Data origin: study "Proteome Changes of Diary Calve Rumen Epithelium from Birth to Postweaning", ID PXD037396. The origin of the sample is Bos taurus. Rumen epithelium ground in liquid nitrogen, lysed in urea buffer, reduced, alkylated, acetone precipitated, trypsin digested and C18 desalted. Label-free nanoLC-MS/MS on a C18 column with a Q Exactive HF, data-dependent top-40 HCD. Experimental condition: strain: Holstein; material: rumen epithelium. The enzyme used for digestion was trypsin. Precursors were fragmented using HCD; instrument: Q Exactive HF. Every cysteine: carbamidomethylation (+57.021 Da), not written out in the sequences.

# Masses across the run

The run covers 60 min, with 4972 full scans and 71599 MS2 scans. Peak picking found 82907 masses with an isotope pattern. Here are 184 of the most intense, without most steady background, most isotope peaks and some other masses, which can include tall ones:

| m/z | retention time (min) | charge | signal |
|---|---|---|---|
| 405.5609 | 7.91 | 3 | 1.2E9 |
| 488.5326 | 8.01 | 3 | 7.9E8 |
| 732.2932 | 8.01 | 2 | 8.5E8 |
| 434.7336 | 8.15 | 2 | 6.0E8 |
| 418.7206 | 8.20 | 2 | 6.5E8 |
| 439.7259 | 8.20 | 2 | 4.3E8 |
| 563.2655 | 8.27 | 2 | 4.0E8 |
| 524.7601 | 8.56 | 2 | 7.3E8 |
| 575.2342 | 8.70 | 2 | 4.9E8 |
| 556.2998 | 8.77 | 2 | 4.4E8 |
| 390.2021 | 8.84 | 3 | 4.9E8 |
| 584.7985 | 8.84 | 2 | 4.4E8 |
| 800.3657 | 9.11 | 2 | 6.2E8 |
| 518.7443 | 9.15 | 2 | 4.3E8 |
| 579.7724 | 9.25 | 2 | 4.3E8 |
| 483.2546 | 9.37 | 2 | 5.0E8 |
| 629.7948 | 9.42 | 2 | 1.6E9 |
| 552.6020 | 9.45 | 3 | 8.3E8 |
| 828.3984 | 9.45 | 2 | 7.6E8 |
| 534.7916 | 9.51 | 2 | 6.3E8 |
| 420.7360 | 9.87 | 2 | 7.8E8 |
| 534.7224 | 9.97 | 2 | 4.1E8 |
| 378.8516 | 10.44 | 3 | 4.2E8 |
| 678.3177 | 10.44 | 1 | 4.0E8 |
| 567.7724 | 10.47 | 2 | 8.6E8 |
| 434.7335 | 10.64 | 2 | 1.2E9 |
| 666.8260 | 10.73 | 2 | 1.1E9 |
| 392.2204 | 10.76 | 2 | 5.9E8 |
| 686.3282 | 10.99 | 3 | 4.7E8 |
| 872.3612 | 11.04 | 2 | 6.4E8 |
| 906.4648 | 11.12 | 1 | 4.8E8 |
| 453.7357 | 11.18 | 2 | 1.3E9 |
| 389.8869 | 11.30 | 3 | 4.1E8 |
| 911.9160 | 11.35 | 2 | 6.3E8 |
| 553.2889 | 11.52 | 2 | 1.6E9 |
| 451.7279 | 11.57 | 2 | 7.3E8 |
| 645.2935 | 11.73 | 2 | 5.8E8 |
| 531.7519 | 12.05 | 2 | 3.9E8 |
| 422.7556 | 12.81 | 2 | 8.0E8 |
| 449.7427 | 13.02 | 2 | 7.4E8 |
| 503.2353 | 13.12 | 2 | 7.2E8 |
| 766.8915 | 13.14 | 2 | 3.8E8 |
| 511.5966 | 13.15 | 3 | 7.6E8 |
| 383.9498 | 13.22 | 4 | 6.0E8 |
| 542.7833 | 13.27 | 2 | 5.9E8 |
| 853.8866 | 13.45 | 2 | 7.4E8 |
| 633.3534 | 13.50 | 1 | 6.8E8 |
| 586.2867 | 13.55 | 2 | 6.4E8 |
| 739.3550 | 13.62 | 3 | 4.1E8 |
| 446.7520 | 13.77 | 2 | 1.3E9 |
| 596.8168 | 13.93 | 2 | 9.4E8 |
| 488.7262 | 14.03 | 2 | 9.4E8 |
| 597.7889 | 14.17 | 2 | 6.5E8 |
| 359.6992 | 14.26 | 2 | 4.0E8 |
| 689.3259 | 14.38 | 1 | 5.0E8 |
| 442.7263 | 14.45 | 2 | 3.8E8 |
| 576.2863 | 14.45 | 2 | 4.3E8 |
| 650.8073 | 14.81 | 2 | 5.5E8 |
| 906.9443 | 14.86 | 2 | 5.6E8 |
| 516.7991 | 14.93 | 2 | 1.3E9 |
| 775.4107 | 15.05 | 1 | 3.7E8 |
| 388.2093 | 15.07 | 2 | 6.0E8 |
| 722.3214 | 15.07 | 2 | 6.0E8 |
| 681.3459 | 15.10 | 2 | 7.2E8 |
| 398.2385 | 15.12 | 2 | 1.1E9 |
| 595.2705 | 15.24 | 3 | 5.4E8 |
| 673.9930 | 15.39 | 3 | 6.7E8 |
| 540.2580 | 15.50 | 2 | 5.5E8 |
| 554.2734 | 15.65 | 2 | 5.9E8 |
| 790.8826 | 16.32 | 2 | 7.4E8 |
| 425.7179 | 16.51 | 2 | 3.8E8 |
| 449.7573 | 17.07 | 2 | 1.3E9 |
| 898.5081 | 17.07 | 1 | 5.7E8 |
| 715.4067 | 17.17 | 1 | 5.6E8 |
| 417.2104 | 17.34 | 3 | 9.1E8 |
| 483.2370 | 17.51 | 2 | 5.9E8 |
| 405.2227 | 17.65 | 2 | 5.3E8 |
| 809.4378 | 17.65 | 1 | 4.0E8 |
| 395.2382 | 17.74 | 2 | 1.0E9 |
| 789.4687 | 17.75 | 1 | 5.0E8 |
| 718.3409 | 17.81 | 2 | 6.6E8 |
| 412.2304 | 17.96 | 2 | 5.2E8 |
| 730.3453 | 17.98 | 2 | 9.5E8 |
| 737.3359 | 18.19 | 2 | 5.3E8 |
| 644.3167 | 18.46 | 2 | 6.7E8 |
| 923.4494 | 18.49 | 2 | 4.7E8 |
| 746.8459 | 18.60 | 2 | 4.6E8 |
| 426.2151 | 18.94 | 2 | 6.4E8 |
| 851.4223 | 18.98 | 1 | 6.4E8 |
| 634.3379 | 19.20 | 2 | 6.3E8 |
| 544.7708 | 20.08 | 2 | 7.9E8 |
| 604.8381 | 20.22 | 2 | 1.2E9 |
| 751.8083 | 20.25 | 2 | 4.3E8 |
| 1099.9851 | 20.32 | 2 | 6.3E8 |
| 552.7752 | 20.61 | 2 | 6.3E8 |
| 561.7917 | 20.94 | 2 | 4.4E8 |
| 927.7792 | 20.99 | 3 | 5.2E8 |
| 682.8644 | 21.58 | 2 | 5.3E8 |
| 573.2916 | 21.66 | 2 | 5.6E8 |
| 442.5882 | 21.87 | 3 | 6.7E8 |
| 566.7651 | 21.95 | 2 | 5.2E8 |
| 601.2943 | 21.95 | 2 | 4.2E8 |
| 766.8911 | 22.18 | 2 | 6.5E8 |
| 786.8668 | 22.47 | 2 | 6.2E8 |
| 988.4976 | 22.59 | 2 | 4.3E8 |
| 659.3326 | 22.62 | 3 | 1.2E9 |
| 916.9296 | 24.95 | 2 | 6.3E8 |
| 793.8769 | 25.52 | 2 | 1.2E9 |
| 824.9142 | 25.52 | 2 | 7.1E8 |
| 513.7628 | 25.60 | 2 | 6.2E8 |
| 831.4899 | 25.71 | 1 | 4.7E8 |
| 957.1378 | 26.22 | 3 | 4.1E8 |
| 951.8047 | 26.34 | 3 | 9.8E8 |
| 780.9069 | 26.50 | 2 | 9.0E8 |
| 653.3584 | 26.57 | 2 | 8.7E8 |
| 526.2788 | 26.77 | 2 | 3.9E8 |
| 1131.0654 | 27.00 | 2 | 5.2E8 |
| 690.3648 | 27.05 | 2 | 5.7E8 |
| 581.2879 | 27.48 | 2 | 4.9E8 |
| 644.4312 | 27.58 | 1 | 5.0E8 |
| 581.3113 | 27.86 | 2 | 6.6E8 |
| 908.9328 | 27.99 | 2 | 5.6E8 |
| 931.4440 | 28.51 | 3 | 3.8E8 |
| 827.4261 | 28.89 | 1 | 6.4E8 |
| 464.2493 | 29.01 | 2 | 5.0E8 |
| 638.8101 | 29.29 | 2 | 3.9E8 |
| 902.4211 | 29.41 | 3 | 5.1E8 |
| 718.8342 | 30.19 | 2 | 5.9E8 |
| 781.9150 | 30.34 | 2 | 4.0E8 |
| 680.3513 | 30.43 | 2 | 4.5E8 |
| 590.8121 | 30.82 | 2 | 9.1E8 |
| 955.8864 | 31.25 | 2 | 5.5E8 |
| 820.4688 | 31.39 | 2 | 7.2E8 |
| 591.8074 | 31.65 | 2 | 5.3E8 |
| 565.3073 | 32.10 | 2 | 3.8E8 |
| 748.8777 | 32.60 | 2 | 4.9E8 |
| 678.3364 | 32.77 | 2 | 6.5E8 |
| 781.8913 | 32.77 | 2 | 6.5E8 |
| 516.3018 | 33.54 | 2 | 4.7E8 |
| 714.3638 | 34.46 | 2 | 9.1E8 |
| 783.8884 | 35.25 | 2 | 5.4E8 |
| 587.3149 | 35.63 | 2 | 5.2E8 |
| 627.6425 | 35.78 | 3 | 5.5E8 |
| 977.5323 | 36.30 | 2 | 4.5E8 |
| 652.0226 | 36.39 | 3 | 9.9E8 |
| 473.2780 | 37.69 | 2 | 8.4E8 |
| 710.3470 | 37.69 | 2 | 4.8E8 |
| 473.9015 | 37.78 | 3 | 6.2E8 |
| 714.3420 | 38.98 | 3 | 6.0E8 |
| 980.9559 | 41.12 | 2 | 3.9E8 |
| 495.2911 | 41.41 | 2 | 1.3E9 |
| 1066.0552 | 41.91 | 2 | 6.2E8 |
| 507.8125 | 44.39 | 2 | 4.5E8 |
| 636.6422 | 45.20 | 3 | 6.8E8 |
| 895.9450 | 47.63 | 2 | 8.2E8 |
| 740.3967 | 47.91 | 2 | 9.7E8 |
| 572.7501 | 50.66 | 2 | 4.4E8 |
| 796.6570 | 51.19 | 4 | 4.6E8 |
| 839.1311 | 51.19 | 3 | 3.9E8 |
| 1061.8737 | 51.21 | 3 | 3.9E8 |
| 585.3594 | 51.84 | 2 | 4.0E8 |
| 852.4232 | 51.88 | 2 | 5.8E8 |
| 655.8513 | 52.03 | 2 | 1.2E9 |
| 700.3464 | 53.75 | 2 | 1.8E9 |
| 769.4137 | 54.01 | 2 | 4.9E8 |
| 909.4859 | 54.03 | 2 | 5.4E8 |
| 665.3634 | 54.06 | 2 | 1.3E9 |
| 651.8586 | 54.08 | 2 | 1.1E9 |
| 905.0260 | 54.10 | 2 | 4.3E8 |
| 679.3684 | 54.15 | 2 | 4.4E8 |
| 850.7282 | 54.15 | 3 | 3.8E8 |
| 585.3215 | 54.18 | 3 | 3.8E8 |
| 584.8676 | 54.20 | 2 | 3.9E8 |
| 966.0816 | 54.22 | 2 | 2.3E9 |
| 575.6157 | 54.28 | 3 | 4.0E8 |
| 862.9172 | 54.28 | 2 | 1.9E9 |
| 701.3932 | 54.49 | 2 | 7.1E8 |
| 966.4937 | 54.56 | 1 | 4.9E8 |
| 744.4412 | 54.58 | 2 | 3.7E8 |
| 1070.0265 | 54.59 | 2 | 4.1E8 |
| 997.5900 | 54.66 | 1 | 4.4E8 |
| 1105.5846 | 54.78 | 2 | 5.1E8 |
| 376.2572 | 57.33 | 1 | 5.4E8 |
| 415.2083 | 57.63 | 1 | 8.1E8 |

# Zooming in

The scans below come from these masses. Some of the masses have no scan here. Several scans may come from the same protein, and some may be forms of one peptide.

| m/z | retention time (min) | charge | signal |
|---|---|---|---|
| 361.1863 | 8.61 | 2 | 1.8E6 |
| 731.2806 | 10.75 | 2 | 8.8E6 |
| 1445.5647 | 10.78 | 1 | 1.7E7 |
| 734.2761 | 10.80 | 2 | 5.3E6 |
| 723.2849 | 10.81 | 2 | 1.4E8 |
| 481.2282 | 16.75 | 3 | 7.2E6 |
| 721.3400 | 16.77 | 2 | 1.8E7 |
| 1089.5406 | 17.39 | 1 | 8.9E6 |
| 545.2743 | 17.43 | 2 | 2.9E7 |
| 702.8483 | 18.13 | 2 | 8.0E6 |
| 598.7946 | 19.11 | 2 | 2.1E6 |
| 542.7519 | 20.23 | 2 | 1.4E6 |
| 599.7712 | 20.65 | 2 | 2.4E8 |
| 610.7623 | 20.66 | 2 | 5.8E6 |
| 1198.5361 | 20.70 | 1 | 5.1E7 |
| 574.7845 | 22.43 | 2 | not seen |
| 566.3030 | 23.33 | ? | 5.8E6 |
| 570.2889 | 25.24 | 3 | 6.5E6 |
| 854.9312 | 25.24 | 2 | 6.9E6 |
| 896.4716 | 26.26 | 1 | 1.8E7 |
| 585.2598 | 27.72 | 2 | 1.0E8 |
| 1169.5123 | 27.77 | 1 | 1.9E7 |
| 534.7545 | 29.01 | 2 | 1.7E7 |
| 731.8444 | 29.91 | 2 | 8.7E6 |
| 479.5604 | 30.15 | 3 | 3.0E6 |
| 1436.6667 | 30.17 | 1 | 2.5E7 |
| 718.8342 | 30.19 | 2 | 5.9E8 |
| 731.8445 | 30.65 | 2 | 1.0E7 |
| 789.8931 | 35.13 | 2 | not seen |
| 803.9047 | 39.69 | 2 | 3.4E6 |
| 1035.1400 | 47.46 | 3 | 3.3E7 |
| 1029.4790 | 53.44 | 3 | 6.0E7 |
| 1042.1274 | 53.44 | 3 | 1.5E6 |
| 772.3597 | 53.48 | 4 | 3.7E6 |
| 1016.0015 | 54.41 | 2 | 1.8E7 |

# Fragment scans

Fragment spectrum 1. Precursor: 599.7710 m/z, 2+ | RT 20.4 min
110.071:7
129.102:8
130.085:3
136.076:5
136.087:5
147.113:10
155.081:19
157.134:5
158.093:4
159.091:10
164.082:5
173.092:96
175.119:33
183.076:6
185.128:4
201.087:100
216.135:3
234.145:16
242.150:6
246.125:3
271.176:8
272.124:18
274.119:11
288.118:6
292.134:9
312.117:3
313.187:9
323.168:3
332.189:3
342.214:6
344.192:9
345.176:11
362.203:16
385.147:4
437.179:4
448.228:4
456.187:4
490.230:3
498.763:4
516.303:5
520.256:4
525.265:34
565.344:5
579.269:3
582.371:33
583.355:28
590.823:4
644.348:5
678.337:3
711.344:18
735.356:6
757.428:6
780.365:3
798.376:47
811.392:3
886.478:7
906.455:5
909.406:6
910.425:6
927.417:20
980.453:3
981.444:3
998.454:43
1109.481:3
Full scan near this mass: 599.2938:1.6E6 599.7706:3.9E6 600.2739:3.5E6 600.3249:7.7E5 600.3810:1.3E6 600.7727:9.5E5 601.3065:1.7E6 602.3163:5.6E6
Assignment: AEAESWYQSK
Chance of being right: 99%
Source protein: KRT6A protein (KRT6A, A4FV94)
Peak annotations: 201.087 b2; 173.092 a2; 798.376 y6; 998.454 y8; 525.265 y4; 927.417 y7; 711.344 y5; 272.124 b3; 362.203 y3; 234.145 y2; 274.119 SW internal; 345.176 y3-NH3; 147.113 y1; 159.091 imm W; 344.192 y3-H2O; 129.102 y1-H2O; 909.406 y7-H2O; 183.076 b2-H2O; 288.118 AES internal; 136.076 imm Y; 437.179 SWY internal; 246.125 SW-CO internal; 1109.481 y9-H2O; 216.135 y2-H2O; 780.365 y6-H2O; 980.453 y8-H2O; 130.085 y1-NH3

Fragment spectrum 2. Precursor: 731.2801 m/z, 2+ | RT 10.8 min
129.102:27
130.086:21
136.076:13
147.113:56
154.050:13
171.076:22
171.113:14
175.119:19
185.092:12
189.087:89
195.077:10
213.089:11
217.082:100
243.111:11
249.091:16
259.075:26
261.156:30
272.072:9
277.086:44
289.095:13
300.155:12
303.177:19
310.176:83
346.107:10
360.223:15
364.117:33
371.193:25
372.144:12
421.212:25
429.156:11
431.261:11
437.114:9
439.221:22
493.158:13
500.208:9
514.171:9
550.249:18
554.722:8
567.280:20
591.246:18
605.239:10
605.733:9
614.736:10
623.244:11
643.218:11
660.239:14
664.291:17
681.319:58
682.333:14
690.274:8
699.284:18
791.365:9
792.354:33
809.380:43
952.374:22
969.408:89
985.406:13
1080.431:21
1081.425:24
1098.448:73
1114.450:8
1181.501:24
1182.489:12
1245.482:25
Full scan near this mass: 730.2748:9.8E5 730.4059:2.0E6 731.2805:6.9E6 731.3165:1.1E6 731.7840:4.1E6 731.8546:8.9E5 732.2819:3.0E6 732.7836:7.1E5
Assignment: SEM[+15.9949]ECQNQEYK
Chance of being right: 99%
Source protein: KRT15 protein (KRT15, Q17QL7)
Peak annotations: 217.082 b2; 969.408 y7; 189.087 a2; 310.176 y2; 1098.448 y8; 681.319 y5; 147.113 y1; 277.086 EM[+15.9949] internal; 809.380 y6; 792.354 y6-NH3; 364.117 b3; 129.102 y1-H2O; 259.075 EM[+15.9949]-H2O internal; 421.212 y3-H2O; 1245.482 y9; 1081.425 y8-NH3; 439.221 y3; 952.374 y7-NH3; 130.086 y1-NH3; 1080.431 y8-H2O; 567.280 y4; 591.246 y9-CH4SO^2+; 550.249 y4-NH3; 699.284 parent-CH4SO^2+; 664.291 y5-NH3; 249.091 EM[+15.9949]-CO internal; 289.095 CQ internal; 136.076 imm Y; 493.158 b4; 623.244 y9^2+; 243.111 QN internal; 346.107 b3-H2O; 614.736 y9-NH3^2+; 437.114 M[+15.9949]EC internal; 791.365 y6-H2O; 500.208 QNQE internal

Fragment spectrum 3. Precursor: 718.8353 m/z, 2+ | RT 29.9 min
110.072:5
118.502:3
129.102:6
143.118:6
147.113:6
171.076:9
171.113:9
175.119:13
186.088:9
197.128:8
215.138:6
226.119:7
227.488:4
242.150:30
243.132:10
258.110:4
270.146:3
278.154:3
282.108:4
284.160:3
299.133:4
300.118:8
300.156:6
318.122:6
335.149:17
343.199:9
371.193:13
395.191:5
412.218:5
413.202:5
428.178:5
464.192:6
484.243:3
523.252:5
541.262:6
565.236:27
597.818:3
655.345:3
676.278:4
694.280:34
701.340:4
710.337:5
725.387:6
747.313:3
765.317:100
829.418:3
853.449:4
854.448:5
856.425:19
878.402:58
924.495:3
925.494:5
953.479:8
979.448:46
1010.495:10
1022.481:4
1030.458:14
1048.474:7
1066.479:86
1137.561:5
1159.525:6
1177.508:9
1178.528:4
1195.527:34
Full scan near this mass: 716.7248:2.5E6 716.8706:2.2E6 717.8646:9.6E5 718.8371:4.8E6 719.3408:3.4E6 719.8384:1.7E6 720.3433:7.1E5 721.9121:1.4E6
Assignment: AGLESTLAETECR
Chance of being right: 99%
Source protein: KRT15 protein (KRT15, Q17QL7)
Peak annotations: 765.317 y6; 1066.479 y9; 878.402 y7; 979.448 y8; 694.280 y5; 1195.527 y10; 242.150 b3; 565.236 y4; 335.149 y2; 371.193 b4; 175.119 y1; 243.132 LE internal; 343.199 a4; 1177.508 y10-H2O; 171.113 GL internal; 197.128 TL-H2O internal; 1048.474 y9-H2O; 464.192 y3; 143.118 GL-CO internal; 215.138 TL internal; 318.122 y2-NH3; 300.156 GLE internal; 725.387 b8-H2O; 541.262 b6-H2O; 676.278 y5-H2O; 747.313 y6-H2O

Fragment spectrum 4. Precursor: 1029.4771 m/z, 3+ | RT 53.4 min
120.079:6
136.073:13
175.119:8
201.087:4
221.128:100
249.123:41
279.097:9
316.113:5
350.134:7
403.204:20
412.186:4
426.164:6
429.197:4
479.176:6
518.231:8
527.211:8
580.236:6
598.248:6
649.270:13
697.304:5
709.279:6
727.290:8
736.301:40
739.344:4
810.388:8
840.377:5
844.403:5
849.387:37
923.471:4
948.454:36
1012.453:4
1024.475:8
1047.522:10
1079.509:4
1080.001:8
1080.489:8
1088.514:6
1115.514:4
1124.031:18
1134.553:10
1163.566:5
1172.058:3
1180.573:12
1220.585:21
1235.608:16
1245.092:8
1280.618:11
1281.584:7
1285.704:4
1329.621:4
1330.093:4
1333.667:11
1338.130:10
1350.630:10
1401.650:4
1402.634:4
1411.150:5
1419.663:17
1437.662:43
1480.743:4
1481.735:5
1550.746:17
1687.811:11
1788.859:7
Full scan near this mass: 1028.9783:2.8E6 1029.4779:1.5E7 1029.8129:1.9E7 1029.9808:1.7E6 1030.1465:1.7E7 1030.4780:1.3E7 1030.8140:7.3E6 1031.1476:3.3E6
Assignment: TFYDAELAQMQTHISDTSVVLSMDNNR
Chance of being right: 99%
Source protein: KRT6A protein (KRT6A, A4FV94)
Peak annotations: 221.128 a2; 1437.662 y13; 249.123 b2; 736.301 y6; 849.387 y7; 948.454 y8; 403.204 y3; 1124.031 y20^2+; 1550.746 y14; 1419.663 y25^2+; 1235.608 y11; 136.073 imm Y; 649.270 y5; 1180.573 y21^2+; 1687.811 y15; 1280.618 y23^2+; 1338.130 y24^2+; 1047.522 y9; 1134.553 y10; 1350.630 y12; 279.097 YD internal; 175.119 y1; 1024.475 y18^2+; 1245.092 y22^2+; 1080.001 y19-NH3^2+; 518.231 y4; 727.290 b6; 527.211 b4; 1788.859 y16; 350.134 YDA internal; 120.079 imm F; 709.279 b6-H2O; 1088.514 y19^2+; 426.164 FYD internal; 598.248 b5; 580.236 b5-H2O; 479.176 YDAE internal; 316.113 DAE internal; 1411.150 y25-NH3^2+; 844.403 y15^2+; 840.377 b7; 1079.509 y19-H2O^2+; 1329.621 y24-NH3^2+; 429.197 DAEL internal; 1115.514 y20-NH3^2+; 201.087 AE internal; 412.186 b3; 1172.058 y21-NH3^2+
Probable second peptide in the scan: STNGDTFLGGEDFDQALLR (2+, m/z 1028.49): 1163.566 y10; 1220.585 y11; 1333.667 y12; 1480.743 y13

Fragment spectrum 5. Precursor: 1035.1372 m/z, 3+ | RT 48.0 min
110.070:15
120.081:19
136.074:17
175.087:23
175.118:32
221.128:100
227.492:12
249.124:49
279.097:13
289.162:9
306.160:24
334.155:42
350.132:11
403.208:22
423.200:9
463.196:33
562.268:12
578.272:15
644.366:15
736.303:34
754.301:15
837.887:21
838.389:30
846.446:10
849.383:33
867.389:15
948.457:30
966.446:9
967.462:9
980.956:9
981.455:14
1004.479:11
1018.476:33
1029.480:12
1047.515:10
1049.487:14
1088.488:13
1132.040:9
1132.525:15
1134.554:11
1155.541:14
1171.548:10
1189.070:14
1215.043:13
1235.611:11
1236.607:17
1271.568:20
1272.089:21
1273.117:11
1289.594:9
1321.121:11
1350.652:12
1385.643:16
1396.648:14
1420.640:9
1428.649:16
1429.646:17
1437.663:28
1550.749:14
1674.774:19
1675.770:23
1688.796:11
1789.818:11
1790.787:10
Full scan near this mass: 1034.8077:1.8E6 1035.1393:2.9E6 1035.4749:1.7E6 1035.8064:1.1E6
Assignment: TFYDAELAQM[+15.9949]Q[+0.9840]THISDTSVVLSMDNNR
Chance of being right: 40%
Other possibilities: TFYDAELAQ[+0.9840]M[+15.9949]QTHISDTSVVLSMDNNR (35%); TFYDAELAQM[+15.9949]QTHISDTSVVLSMDNNR isolated at M+1 (10%)
Source protein: KRT6A protein (KRT6A, A4FV94)
Peak annotations (first sequence): 221.128 a2; 249.124 b2; 736.303 y6; 849.383 y7; 175.118 y1; 948.457 y8; 1437.663 y13; 403.208 y3; 120.081 imm F; 136.074 imm Y; 1132.525 y20^2+; 110.070 imm H; 1550.749 y14; 1189.070 y21^2+; 279.097 YD internal; 1088.488 y19-NH3^2+; 1350.652 y12; 1029.480 parent-NH3^3+; 1235.611 y11; 1134.554 y10; 1047.515 y9; 289.162 y2; 1420.640 y13-NH3

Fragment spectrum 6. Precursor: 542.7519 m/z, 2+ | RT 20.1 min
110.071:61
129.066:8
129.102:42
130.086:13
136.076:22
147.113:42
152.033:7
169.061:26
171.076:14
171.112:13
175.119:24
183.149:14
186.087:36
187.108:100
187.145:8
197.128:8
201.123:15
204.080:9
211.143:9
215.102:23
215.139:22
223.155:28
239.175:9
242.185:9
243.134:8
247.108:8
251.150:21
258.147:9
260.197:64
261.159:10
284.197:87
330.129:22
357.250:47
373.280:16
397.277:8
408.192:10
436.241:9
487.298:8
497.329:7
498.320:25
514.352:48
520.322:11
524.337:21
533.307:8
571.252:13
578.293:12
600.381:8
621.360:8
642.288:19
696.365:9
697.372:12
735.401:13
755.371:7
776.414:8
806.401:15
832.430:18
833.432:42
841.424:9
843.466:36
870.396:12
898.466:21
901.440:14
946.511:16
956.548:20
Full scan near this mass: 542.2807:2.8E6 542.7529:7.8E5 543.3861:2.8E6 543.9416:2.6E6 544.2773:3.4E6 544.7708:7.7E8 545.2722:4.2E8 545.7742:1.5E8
Assignment: DVDIAYM[+15.9949]NK
Chance of being right: 99%
Source protein: a variant or close relative of KRT6A protein (KRT6A, A4FV94)
Peak annotations: 187.108 a2; 129.102 y1-H2O; 147.113 y1; 215.102 b2; 136.076 imm Y; 330.129 b3; 642.288 y5; 806.401 y7-CH4SO; 130.086 y1-NH3; 571.252 y4; 578.293 y5-CH4SO; 870.396 y7; 261.159 y2; 408.192 y3; 755.371 y6

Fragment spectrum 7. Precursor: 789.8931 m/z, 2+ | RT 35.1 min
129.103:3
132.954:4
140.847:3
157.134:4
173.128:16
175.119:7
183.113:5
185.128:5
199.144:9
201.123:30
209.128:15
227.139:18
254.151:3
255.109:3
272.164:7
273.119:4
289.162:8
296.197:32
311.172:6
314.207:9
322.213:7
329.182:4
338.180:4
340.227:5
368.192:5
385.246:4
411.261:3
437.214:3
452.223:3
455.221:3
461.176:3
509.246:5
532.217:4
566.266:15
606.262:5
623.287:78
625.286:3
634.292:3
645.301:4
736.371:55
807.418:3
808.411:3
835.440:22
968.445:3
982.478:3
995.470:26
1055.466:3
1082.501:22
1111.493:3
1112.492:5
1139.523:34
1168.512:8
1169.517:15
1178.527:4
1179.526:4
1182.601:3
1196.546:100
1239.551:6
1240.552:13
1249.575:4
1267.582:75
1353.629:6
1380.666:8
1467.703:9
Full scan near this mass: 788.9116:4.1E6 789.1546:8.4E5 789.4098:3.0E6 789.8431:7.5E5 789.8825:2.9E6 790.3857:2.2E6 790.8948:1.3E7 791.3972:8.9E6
Assignment: [+26.0157]-ISIAGGSCAIGGGYGGR
Chance of being right: 90%
Source protein: KRT6A protein (KRT6A, A4FV94)
Peak annotations: 623.287 y7; 736.371 y8; 227.139 b2; 209.128 b2-H2O; 566.266 y6; 199.144 a2; 1168.512 y13; 289.162 y3; 175.119 y1; 322.213 b3-H2O; 1239.551 y14; 509.246 y5; 606.262 y7-NH3; 340.227 b3; 329.182 SIAG internal; 273.119 AGGS internal; 1111.493 y12; 452.223 y4; 411.261 b4; 807.418 y9

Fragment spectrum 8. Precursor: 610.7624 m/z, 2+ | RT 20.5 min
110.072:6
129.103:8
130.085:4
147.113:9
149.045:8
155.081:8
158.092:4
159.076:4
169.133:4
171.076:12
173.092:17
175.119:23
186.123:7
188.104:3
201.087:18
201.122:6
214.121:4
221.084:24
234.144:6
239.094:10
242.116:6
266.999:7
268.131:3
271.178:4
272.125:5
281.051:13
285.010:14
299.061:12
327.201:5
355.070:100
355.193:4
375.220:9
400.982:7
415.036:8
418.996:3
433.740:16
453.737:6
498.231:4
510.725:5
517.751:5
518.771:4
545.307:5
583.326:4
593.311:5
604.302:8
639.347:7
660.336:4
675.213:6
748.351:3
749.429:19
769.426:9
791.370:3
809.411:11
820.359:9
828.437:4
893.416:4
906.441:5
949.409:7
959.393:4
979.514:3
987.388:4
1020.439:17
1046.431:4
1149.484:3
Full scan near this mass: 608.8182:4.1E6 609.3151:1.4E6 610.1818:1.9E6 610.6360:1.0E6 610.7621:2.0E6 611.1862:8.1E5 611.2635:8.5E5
Relative to scan 1, this peptide measures about 21.98 Da heavier. Recurring here: scan 1's b2, b3, y1 and y2. Shifted by that mass: scan 1's y7 to 949.409, y8 to 1020.439.
Assignment: AEAESWYQSK with a sodium ion in place of a proton (+21.982 Da) (unlocalised)
Chance of being right: 90%
Source protein: KRT6A protein (KRT6A, A4FV94)
Peak annotations: 201.087 b2; 173.092 a2; 1020.439 y8; 147.113 y1; 129.103 y1-H2O; 949.409 y7; 234.144 y2; 272.125 b3; 510.725 y8^2+; 130.085 y1-NH3; 987.388 b8; 959.393 a8; 1149.484 y9

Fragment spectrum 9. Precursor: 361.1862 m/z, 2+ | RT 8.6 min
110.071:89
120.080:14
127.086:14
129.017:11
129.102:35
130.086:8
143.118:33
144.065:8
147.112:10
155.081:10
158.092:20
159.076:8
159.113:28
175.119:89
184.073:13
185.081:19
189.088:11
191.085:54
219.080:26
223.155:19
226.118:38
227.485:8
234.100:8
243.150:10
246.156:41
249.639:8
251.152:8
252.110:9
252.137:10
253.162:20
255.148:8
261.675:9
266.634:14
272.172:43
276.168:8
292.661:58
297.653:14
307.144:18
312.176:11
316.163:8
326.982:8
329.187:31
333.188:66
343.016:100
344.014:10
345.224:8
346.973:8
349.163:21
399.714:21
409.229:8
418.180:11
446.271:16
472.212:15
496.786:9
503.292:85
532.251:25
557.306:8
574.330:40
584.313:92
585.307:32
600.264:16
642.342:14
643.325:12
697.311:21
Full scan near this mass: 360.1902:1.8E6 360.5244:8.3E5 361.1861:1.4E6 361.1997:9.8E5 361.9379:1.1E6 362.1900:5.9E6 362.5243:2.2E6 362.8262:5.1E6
Assignment: M[+15.9949]AGIGTR
Chance of being right: 99%
Source protein: KRT15 protein (KRT15, Q17QL7)
Peak annotations: 175.119 y1; 503.292 y5; 333.188 y3; 191.085 a2; 574.330 y6; 329.187 parent-CH4SO^2+; 219.080 b2; 158.092 y1-NH3; 446.271 y4; 155.081 b2-CH4SO; 316.163 y3-NH3; 557.306 y6-NH3; 276.168 y2

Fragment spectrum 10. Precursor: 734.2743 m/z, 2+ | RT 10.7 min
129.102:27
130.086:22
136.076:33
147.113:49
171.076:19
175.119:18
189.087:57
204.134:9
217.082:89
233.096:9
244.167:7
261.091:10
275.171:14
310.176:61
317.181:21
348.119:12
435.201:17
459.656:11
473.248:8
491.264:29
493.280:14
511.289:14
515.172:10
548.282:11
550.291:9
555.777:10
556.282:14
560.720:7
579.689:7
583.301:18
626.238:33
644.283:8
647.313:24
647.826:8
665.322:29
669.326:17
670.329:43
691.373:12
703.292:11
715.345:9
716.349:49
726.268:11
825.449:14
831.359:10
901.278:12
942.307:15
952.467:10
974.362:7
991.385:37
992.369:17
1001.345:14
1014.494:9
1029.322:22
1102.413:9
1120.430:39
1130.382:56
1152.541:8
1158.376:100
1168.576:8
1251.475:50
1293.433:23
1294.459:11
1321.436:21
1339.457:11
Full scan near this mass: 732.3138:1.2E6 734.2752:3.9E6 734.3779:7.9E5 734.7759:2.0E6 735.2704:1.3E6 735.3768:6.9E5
Assignment: unknown

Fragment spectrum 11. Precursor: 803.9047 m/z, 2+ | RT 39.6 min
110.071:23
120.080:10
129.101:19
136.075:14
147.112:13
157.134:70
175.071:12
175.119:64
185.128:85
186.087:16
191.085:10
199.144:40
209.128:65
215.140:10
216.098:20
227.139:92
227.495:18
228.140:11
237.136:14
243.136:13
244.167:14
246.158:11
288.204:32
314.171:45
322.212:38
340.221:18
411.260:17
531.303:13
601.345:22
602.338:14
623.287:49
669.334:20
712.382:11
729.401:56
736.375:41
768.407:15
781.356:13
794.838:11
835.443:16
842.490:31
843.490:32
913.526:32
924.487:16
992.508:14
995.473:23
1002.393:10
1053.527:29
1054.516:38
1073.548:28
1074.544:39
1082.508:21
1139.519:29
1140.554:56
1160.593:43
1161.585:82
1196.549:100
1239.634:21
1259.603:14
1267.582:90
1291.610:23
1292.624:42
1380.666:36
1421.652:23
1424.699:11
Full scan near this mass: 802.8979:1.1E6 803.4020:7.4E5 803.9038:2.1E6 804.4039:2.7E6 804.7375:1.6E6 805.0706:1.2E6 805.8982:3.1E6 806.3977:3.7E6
Assignment: [+26.0157]-ISIAGGSCVIGGGYGGR
Chance of being right: 85%
Source protein: a variant or close relative of KRT6A protein (KRT6A, A4FV94)
Peak annotations: 1196.549 y13; 227.139 b2; 1267.582 y14; 209.128 b2-H2O; 175.119 y1; 623.287 y7; 736.375 y8; 199.144 a2; 322.212 b3-H2O; 1380.666 y15; 1139.519 y12; 995.473 y10; 1082.508 y11; 340.221 b3; 411.260 b4; 835.443 y9; 186.087 AGG internal; 136.075 imm Y; 228.140 b2 isotope

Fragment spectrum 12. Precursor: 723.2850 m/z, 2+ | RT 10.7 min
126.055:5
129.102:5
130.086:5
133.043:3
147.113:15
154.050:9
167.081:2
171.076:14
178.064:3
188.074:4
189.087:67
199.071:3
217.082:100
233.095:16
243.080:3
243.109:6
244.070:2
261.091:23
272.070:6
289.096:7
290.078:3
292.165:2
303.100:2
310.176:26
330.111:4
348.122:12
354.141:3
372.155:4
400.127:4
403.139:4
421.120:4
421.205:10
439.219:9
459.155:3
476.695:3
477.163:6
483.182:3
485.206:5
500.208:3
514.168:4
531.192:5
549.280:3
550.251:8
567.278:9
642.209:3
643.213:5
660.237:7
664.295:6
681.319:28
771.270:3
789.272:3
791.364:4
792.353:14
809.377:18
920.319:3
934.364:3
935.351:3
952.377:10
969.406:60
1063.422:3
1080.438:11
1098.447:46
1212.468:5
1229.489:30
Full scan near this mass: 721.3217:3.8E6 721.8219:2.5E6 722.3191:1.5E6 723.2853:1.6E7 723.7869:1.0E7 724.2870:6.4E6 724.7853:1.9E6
Against scan 2, the neutral mass is about 15.99 Da lighter. The peaks in common include that scan's y1, y2, y3, y4, y5, y6, y7 and y8. Moved by the same mass: that scan's b3 to 348.122, b4 to 477.163, y9 to 1229.489.
Assignment: SEMECQNQEYK
Chance of being right: 99%
Source protein: KRT15 protein (KRT15, Q17QL7)
Peak annotations: 217.082 b2; 189.087 a2; 969.406 y7; 1098.447 y8; 1229.489 y9; 681.319 y5; 310.176 y2; 261.091 EM internal; 809.377 y6; 233.095 EM-CO internal; 147.113 y1; 792.353 y6-NH3; 348.122 b3; 1080.438 y8-H2O; 952.377 y7-NH3; 421.205 y3-H2O; 439.219 y3; 567.278 y4; 550.251 y4-NH3; 289.096 CQ internal; 272.070 EC-H2O internal; 477.163 b4; 243.109 QN internal; 664.295 y5-NH3; 485.206 y7^2+; 129.102 y1-H2O; 130.086 y1-NH3; 1212.468 y9-NH3; 421.120 MEC internal; 330.111 b3-H2O; 403.139 CQN internal; 791.364 y6-H2O; 243.080 EM-H2O internal; 133.043 imm C(cam); 459.155 b4-H2O; 290.078 EC internal; 476.695 y7-NH3^2+; 199.071 b2-H2O; 500.208 QNQE internal; 292.165 y2-H2O

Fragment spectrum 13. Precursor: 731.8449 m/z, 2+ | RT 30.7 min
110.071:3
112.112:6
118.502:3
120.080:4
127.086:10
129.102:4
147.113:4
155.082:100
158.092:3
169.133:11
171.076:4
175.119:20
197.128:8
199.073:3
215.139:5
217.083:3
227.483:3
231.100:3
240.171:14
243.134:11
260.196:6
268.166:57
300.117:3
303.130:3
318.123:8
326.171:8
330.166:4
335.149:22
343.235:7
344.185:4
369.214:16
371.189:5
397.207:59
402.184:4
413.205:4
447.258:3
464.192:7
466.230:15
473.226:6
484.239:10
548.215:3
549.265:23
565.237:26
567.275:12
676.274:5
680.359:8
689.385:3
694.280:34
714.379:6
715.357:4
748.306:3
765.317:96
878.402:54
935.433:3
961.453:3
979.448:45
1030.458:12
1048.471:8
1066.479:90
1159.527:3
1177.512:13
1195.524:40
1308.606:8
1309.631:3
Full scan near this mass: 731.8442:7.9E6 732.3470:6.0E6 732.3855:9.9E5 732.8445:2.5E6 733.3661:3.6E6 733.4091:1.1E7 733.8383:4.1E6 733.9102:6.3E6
Relative to scan 3, the neutral mass is about 26.02 Da heavier. Shared peaks include that scan's y3, y4, y5, y6, y7, y8, y9 and y10. Shifted by that mass: scan 3's b3 to 268.166, b4 to 397.207.
Assignment: [+26.0157]-AGLESTLAETECR
Chance of being right: 90%
Source protein: KRT15 protein (KRT15, Q17QL7)
Peak annotations: 155.082 b2; 765.317 y6; 1066.479 y9; 397.207 b4; 268.166 b3; 878.402 y7; 979.448 y8; 1195.524 y10; 694.280 y5; 565.237 y4; 335.149 y2; 175.119 y1; 369.214 a4; 466.230 b5-H2O; 240.171 a3; 1177.512 y10-H2O; 567.275 b6-H2O; 243.134 LE internal; 127.086 a2; 484.239 b5; 197.128 TL-H2O internal; 680.359 b7-H2O; 1308.606 y11; 1048.471 y9-H2O; 318.123 y2-NH3; 464.192 y3; 215.139 TL internal; 676.274 y5-H2O; 330.166 LES internal; 199.073 ES-H2O internal; 158.092 y1-NH3; 548.215 y4-NH3; 217.083 ES internal

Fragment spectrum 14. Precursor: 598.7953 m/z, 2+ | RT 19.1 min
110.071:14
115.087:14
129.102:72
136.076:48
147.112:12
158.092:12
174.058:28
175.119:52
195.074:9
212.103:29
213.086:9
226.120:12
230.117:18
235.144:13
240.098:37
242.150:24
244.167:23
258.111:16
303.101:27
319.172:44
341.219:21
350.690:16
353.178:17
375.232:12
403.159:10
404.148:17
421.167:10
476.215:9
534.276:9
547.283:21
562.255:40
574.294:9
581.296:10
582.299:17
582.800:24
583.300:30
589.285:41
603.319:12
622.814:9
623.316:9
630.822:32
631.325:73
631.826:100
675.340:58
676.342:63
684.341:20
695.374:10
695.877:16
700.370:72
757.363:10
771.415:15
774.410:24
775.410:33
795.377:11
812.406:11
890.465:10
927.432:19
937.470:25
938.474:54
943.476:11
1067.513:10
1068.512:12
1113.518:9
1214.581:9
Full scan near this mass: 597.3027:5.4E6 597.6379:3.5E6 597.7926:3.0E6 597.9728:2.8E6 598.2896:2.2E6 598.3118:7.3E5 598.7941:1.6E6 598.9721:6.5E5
Assignment: KDVDIAYMNK
Chance of being right: 55%
Source protein: a variant or close relative of KRT6A protein (KRT6A, A4FV94), if the peptide is right
Peak annotations: 129.102 y1-H2O; 136.076 imm Y; 226.120 b2-H2O; 1068.512 y9; 147.112 y1

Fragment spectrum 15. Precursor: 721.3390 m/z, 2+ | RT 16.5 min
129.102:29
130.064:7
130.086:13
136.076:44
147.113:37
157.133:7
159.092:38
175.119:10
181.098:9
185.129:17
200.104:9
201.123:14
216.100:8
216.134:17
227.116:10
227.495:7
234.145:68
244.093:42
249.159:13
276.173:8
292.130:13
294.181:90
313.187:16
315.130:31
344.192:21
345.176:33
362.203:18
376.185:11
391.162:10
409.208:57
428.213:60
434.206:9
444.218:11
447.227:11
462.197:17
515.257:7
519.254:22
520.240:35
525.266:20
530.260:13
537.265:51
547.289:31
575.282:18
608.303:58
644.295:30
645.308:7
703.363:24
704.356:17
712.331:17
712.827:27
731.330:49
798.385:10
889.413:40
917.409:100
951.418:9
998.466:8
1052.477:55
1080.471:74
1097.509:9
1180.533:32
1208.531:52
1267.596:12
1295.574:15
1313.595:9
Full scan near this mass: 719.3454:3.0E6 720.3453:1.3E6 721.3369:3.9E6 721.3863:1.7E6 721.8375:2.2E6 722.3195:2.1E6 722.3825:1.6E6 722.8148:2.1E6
Compared with scan 1, this peptide measures about 243.14 Da heavier. Recurring here: that scan's y1, y2, y3, y4, y6 and y8. Shifted by that mass: scan 1's b2 to 444.218 (b4 here), b3 to 515.257 (b5 here).
Assignment: SRAEAESWYQSK
Chance of being right: 99%
Source protein: KRT6A protein (KRT6A, A4FV94)
Peak annotations: 917.409 b8; 1080.471 b9; 234.145 y2; 1052.477 a9; 1208.531 b10; 731.330 b7; 136.076 imm Y; 889.413 a8; 159.092 imm W; 147.113 y1; 345.176 y3-NH3; 1180.533 y10-H2O; 644.295 b6; 129.102 y1-H2O; 712.827 parent-NH3^2+; 344.192 y3-H2O; 525.266 y4; 362.203 y3; 712.331 parent-H2O^2+; 216.134 y2-H2O; 1295.574 b11; 130.086 y1-NH3; 292.130 YQ internal; 444.218 b4; 798.385 y6; 227.116 b2-NH3; 998.466 y8; 515.257 b5

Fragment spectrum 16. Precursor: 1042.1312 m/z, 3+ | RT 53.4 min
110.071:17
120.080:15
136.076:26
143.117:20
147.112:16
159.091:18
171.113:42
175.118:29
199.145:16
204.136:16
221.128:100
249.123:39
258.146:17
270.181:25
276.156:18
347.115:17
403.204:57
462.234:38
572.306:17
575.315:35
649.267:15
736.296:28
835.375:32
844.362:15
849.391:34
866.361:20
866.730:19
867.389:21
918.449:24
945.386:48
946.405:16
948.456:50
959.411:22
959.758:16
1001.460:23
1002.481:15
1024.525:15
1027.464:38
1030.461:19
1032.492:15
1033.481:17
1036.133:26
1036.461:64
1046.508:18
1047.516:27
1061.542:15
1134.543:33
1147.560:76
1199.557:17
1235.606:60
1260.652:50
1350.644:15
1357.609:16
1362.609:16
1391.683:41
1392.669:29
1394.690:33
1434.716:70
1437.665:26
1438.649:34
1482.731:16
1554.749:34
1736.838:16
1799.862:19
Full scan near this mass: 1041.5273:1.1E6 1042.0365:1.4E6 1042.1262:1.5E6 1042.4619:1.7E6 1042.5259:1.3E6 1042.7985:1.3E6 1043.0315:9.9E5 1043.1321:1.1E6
Compared with scan 4, this peptide measures about 37.96 Da heavier. The peaks in common include scan 4's y6, y7, y8, y9, y10, y11, y12 and y13. Moved by the same mass, divided by the ion's charge: scan 4's y25^2+ to 1438.649.
Assignment: TFYDAELAQM[+15.9949]QTHISDTSVVLSMDNNR and a sodium ion in place of a proton (+21.982 Da), position not fixed by the fragments
Chance of being right: 90%
Source protein: KRT6A protein (KRT6A, A4FV94)
Peak annotations: 221.128 a2; 1036.461 parent-NH3^3+; 1235.606 y11; 403.204 y3; 948.456 y8; 945.386 b16^2+; 249.123 b2; 849.391 y7; 1438.649 y25^2+; 1134.543 y10; 835.375 b14-H2O^2+; 175.118 y1; 736.296 y6; 1047.516 y9; 1036.133 parent-H2O^3+; 1437.665 y13; 136.076 imm Y; 110.071 imm H; 199.145 VV internal; 1032.492 y18^2+; 1350.644 y12; 120.080 imm F; 649.267 y5; 844.362 b14^2+

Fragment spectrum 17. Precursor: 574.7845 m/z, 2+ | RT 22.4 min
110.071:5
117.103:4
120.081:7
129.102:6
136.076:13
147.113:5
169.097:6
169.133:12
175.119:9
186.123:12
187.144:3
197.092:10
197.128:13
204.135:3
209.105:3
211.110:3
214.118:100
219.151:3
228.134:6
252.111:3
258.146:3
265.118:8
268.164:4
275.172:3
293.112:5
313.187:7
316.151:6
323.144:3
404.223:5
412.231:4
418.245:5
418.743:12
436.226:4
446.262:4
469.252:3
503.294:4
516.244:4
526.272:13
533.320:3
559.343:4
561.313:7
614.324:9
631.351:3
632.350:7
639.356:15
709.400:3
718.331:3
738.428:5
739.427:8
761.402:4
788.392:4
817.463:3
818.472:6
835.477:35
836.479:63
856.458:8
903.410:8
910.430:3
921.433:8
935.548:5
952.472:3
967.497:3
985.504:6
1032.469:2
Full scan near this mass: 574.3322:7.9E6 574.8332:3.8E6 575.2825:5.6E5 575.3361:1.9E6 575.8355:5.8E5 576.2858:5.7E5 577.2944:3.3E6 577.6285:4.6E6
Assignment: YEELQ[-17.0265]VTAGR
Chance of being right: 35%
Source protein: KRT6A protein (KRT6A, A4FV94), if the peptide is right
Peak annotations: 136.076 imm Y; 175.119 y1; 614.324 y6; 265.118 a2; 856.458 y8; 985.504 y9; 404.223 y4; 293.112 b2; 503.294 y5; 709.400 y7-H2O; 967.497 y9-H2O

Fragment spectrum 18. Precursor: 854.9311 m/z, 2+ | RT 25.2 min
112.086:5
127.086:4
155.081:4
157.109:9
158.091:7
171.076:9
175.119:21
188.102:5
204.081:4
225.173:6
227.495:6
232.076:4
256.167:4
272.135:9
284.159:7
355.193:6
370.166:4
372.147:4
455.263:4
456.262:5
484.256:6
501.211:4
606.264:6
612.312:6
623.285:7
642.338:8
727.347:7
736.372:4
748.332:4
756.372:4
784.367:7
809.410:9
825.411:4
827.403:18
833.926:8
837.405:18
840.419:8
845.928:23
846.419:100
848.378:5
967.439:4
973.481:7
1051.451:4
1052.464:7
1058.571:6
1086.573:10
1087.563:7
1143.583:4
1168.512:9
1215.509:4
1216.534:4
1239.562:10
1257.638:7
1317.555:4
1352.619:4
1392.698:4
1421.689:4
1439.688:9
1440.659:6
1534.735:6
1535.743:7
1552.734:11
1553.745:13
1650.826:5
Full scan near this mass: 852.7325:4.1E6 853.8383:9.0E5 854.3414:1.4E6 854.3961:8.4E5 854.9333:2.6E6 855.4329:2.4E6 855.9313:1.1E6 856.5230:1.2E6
Compared with scan 7, the neutral mass is about 130.08 Da heavier. The peaks in common include that scan's y1, y7, y8, y13 and y14.
Assignment: RISIAGGSCAIGGGYGGR
Chance of being right: 99%
Source protein: KRT6A protein (KRT6A, A4FV94)
Peak annotations: 846.419 parent-NH3^2+; 845.928 parent-H2O^2+; 175.119 y1; 1553.745 y17 isotope; 1552.734 y17; 1239.562 y14; 1086.573 b11; 1439.688 y16; 1168.512 y13; 272.135 y3-NH3; 157.109 y1-H2O; 1257.638 b14; 973.481 b10; 1535.743 y17-NH3; 623.285 y7; 158.091 y1-NH3; 606.264 y7-NH3; 1534.735 b17; 1058.571 a11; 112.086 imm R-NH3; 204.081 CA-CO internal; 736.372 y8; 1143.583 b12; 1352.619 y15; 232.076 CA internal; 967.439 y10

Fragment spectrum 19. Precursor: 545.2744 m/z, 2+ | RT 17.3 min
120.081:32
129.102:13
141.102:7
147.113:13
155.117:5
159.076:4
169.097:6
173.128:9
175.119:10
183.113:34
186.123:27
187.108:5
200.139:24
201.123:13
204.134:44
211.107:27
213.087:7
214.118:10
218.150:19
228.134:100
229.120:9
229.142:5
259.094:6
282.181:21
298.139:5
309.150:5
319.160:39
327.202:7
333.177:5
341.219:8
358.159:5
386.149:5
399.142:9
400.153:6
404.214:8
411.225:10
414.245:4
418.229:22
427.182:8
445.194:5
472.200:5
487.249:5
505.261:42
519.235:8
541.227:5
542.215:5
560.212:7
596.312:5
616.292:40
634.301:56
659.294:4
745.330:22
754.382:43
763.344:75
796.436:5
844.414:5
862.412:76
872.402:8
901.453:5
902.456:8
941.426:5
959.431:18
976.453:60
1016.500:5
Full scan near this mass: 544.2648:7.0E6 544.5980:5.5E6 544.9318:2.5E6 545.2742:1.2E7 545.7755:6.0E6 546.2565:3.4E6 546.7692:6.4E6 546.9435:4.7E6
Assignment: INVEESVDGK
Chance of being right: 99%
Source protein: KRT15 protein (KRT15, Q17QL7)
Peak annotations: 228.134 b2; 862.412 y8; 763.344 y7; 976.453 y9; 634.301 y6; 204.134 y2; 505.261 y5; 616.292 y6-H2O; 319.160 y3; 211.107 b2-NH3; 186.123 y2-H2O; 200.139 a2; 418.229 y4; 745.330 y7-H2O; 959.431 y9-NH3; 201.123 VE-CO internal; 129.102 y1-H2O; 147.113 y1; 214.118 NV internal; 229.120 VE internal; 327.202 b3; 259.094 EE internal; 445.194 VEES internal; 187.108 y2-NH3; 358.159 VEE internal; 487.249 y5-H2O; 472.200 NVEE internal

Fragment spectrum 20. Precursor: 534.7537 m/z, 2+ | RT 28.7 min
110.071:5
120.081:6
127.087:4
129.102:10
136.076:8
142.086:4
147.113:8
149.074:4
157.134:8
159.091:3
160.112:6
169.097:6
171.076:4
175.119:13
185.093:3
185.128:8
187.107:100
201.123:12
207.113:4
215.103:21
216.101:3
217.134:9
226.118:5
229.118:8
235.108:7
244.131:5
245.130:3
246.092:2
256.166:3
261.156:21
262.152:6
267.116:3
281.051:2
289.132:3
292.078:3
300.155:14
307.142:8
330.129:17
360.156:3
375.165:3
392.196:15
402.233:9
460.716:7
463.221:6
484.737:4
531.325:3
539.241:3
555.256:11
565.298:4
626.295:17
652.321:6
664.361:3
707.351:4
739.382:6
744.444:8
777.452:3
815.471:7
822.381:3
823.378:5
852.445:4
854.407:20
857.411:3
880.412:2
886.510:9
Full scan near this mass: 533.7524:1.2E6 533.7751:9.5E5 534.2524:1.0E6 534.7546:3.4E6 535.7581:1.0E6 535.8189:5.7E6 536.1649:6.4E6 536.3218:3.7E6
Relative to scan 6, the neutral mass is about 16.00 Da lighter. The peaks in common include scan 6's b2, b3, y1 and y2. Moved by the same mass: that scan's y3 to 392.196, y4 to 555.256, y5 to 626.295, y6 to 739.382, y7 to 854.407.
Assignment: DVDIAYMNK
Chance of being right: 99%
Source protein: a variant or close relative of KRT6A protein (KRT6A, A4FV94)
Peak annotations: 187.107 a2; 261.156 y2; 215.103 b2; 854.407 y7; 626.295 y5; 330.129 b3; 392.196 y3; 300.155 DIA internal; 201.123 DI-CO internal; 555.256 y4; 129.102 y1-H2O; 185.128 IA internal; 147.113 y1; 136.076 imm Y; 157.134 IA-CO internal; 229.118 DI internal; 235.108 AY internal; 463.221 DIAY internal; 739.382 y6; 244.131 y2-NH3; 207.113 AY-CO internal; 375.165 y3-NH3; 246.092 MN internal

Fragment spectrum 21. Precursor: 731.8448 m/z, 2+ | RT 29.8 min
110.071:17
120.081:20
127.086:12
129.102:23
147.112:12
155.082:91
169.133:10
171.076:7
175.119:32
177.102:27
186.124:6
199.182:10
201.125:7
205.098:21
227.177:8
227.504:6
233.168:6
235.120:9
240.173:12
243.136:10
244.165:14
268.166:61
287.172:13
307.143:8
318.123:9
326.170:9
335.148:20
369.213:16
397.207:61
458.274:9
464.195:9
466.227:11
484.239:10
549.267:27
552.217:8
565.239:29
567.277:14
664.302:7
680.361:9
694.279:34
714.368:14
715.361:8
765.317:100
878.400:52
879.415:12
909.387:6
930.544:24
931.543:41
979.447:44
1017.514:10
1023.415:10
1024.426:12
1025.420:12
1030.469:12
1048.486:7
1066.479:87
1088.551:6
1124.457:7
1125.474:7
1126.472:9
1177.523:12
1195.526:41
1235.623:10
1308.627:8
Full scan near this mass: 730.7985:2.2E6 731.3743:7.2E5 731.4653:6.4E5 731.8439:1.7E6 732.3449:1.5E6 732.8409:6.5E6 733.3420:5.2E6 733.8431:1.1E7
Same precursor as scan 13. The peaks in common include that scan's y3, y4, y5, y6, y7, y8, y9 and y10.
Assignment: [+26.0157]-AGLESTLAETECR
Chance of being right: 90%
Source protein: KRT15 protein (KRT15, Q17QL7)
Peak annotations: 765.317 y6; 155.082 b2; 1066.479 y9; 268.166 b3; 397.207 b4; 878.400 y7; 979.447 y8; 1195.526 y10; 694.279 y5; 175.119 y1; 565.239 y4; 335.148 y2; 369.213 a4; 567.277 b6-H2O; 1177.523 y10-H2O; 127.086 a2; 240.173 a3; 466.227 b5-H2O; 484.239 b5; 318.123 y2-NH3; 464.195 y3; 680.361 b7-H2O

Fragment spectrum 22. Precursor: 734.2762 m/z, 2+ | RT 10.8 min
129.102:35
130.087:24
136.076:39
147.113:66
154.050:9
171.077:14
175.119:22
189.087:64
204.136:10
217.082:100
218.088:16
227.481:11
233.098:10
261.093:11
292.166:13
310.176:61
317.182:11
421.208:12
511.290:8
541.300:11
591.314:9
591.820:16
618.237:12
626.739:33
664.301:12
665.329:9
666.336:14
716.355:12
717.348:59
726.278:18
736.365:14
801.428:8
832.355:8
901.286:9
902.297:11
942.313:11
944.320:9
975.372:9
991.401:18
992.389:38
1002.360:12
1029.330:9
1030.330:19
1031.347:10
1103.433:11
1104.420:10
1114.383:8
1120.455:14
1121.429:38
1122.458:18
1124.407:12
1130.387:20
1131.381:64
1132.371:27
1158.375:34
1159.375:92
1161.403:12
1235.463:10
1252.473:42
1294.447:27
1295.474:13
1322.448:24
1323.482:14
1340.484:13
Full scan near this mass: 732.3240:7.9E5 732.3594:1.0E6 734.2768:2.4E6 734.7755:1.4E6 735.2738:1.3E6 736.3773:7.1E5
Against scan 12, this peptide measures about 21.98 Da heavier. Shared peaks include that scan's b2, y1 and y2.
Assignment: SEMECQNQEYK, carrying a sodium ion in place of a proton (+21.982 Da) at an undetermined site
Chance of being right: 90%
Source protein: KRT15 protein (KRT15, Q17QL7)
Peak annotations: 217.082 b2; 147.113 y1; 189.087 a2; 310.176 y2; 136.076 imm Y; 129.102 y1-H2O; 1158.375 b9; 130.087 y1-NH3; 1130.387 a9; 1120.455 y8; 292.166 y2-H2O; 421.208 y3-H2O; 664.301 y5-NH3; 901.286 b7; 1029.330 b8

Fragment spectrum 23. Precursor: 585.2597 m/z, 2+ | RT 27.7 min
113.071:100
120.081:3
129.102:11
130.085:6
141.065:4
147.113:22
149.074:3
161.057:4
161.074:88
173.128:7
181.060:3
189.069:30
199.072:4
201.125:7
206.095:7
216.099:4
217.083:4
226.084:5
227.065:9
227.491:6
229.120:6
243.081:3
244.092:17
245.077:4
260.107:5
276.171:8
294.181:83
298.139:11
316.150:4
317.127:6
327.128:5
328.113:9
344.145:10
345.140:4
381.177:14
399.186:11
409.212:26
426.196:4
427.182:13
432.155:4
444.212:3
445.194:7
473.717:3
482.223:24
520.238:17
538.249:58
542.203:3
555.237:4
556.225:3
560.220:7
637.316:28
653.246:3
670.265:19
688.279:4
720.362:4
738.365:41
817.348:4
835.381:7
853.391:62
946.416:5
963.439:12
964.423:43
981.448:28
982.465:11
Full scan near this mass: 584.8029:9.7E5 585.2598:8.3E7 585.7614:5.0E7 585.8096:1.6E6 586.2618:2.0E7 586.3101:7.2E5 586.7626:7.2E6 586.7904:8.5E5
Assignment: GMQDTVEDFK
Chance of being right: 99%
Source protein: KRT6A protein (KRT6A, A4FV94)
Peak annotations: 161.074 a2; 294.181 y2; 853.391 y7; 538.249 y4; 964.423 y8-NH3; 738.365 y6; 189.069 b2; 981.448 y8; 637.316 y5; 409.212 y3; 482.223 y8-H2O^2+; 147.113 y1; 244.092 QD internal; 520.238 y4-H2O; 963.439 y8-H2O; 129.102 y1-H2O; 298.139 DTV-H2O internal; 344.145 VED internal; 227.065 ED-H2O internal; 276.171 y2-H2O; 445.194 DTVE internal; 201.125 TV internal; 835.381 y7-H2O; 173.128 TV-CO internal; 229.120 VE internal; 130.085 y1-NH3; 317.127 b3; 260.107 MQ internal; 327.128 QDT-H2O internal; 199.072 DT-H2O internal; 432.155 b4; 345.140 QDT internal; 316.150 DTV internal; 216.099 QD-CO internal; 720.362 y6-H2O; 217.083 DT internal; 245.077 ED internal; 120.081 imm F

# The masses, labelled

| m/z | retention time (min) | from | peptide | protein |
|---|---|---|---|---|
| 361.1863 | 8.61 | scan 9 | M[+15.9949]AGIGTR | KRT15 |
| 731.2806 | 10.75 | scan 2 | SEM[+15.9949]ECQNQEYK | KRT15 |
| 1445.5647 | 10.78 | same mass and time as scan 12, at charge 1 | SEMECQNQEYK | KRT15 |
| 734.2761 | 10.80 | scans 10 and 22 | SEMECQNQEYK, carrying a sodium ion in place of a proton (+21.982 Da) at an undetermined site | KRT15 |
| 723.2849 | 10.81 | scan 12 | SEMECQNQEYK | KRT15 |
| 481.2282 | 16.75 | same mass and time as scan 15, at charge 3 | SRAEAESWYQSK | KRT6A |
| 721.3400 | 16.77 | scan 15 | SRAEAESWYQSK | KRT6A |
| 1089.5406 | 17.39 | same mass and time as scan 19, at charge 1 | INVEESVDGK | KRT15 |
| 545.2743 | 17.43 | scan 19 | INVEESVDGK | KRT15 |
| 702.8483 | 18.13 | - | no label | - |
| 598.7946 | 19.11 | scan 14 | KDVDIAYMNK (uncertain) | a variant or close relative of KRT6A, if the peptide is right |
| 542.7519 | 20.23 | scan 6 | DVDIAYM[+15.9949]NK | a variant or close relative of KRT6A |
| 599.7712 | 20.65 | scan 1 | AEAESWYQSK | KRT6A |
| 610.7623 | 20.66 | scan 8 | AEAESWYQSK, carrying a sodium ion in place of a proton (+21.982 Da) at an undetermined site | KRT6A |
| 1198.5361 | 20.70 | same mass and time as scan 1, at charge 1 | AEAESWYQSK | KRT6A |
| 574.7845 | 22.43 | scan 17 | YEELQ[-17.0265]VTAGR (only a guess) | KRT6A, if the peptide is right |
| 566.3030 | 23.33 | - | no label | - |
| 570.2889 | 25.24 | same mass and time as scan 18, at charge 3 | RISIAGGSCAIGGGYGGR | KRT6A |
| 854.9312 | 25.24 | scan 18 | RISIAGGSCAIGGGYGGR | KRT6A |
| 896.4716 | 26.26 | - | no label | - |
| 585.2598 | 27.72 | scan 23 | GMQDTVEDFK | KRT6A |
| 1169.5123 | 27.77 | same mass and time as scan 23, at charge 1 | GMQDTVEDFK | KRT6A |
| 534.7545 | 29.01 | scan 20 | DVDIAYMNK | a variant or close relative of KRT6A |
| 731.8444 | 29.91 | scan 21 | [+26.0157]-AGLESTLAETECR | KRT15 |
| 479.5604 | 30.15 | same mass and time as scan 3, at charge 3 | AGLESTLAETECR | KRT15 |
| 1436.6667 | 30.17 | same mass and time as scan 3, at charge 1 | AGLESTLAETECR | KRT15 |
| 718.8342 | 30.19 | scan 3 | AGLESTLAETECR | KRT15 |
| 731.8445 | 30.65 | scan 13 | [+26.0157]-AGLESTLAETECR | KRT15 |
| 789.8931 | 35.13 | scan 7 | [+26.0157]-ISIAGGSCAIGGGYGGR | KRT6A |
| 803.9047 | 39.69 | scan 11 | [+26.0157]-ISIAGGSCVIGGGYGGR | a variant or close relative of KRT6A |
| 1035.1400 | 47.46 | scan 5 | TFYDAELAQM[+15.9949]Q[+0.9840]THISDTSVVLSMDNNR (modification uncertain) | KRT6A |
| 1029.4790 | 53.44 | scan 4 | TFYDAELAQMQTHISDTSVVLSMDNNR | KRT6A |
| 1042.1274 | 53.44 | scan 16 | TFYDAELAQM[+15.9949]QTHISDTSVVLSMDNNR with a sodium ion in place of a proton (+21.982 Da) (unlocalised) | KRT6A |
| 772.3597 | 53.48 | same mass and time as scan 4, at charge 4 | TFYDAELAQMQTHISDTSVVLSMDNNR | KRT6A |
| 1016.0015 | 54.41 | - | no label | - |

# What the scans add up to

- Scans 1, 4, 5, 6, 7, 8, 11, 15, 16, 18, 20 and 23: 8 peptides of KRT6A protein (KRT6A, A4FV94) or of its close relatives. Scans 14 and 17 may belong here too.
- Scans 2, 3, 9, 12, 13, 19, 21 and 22: 4 peptides of KRT15 protein (KRT15, Q17QL7). These scans cover residues 342-354, 378-388, 415-421 and 435-444 of its 453 residues.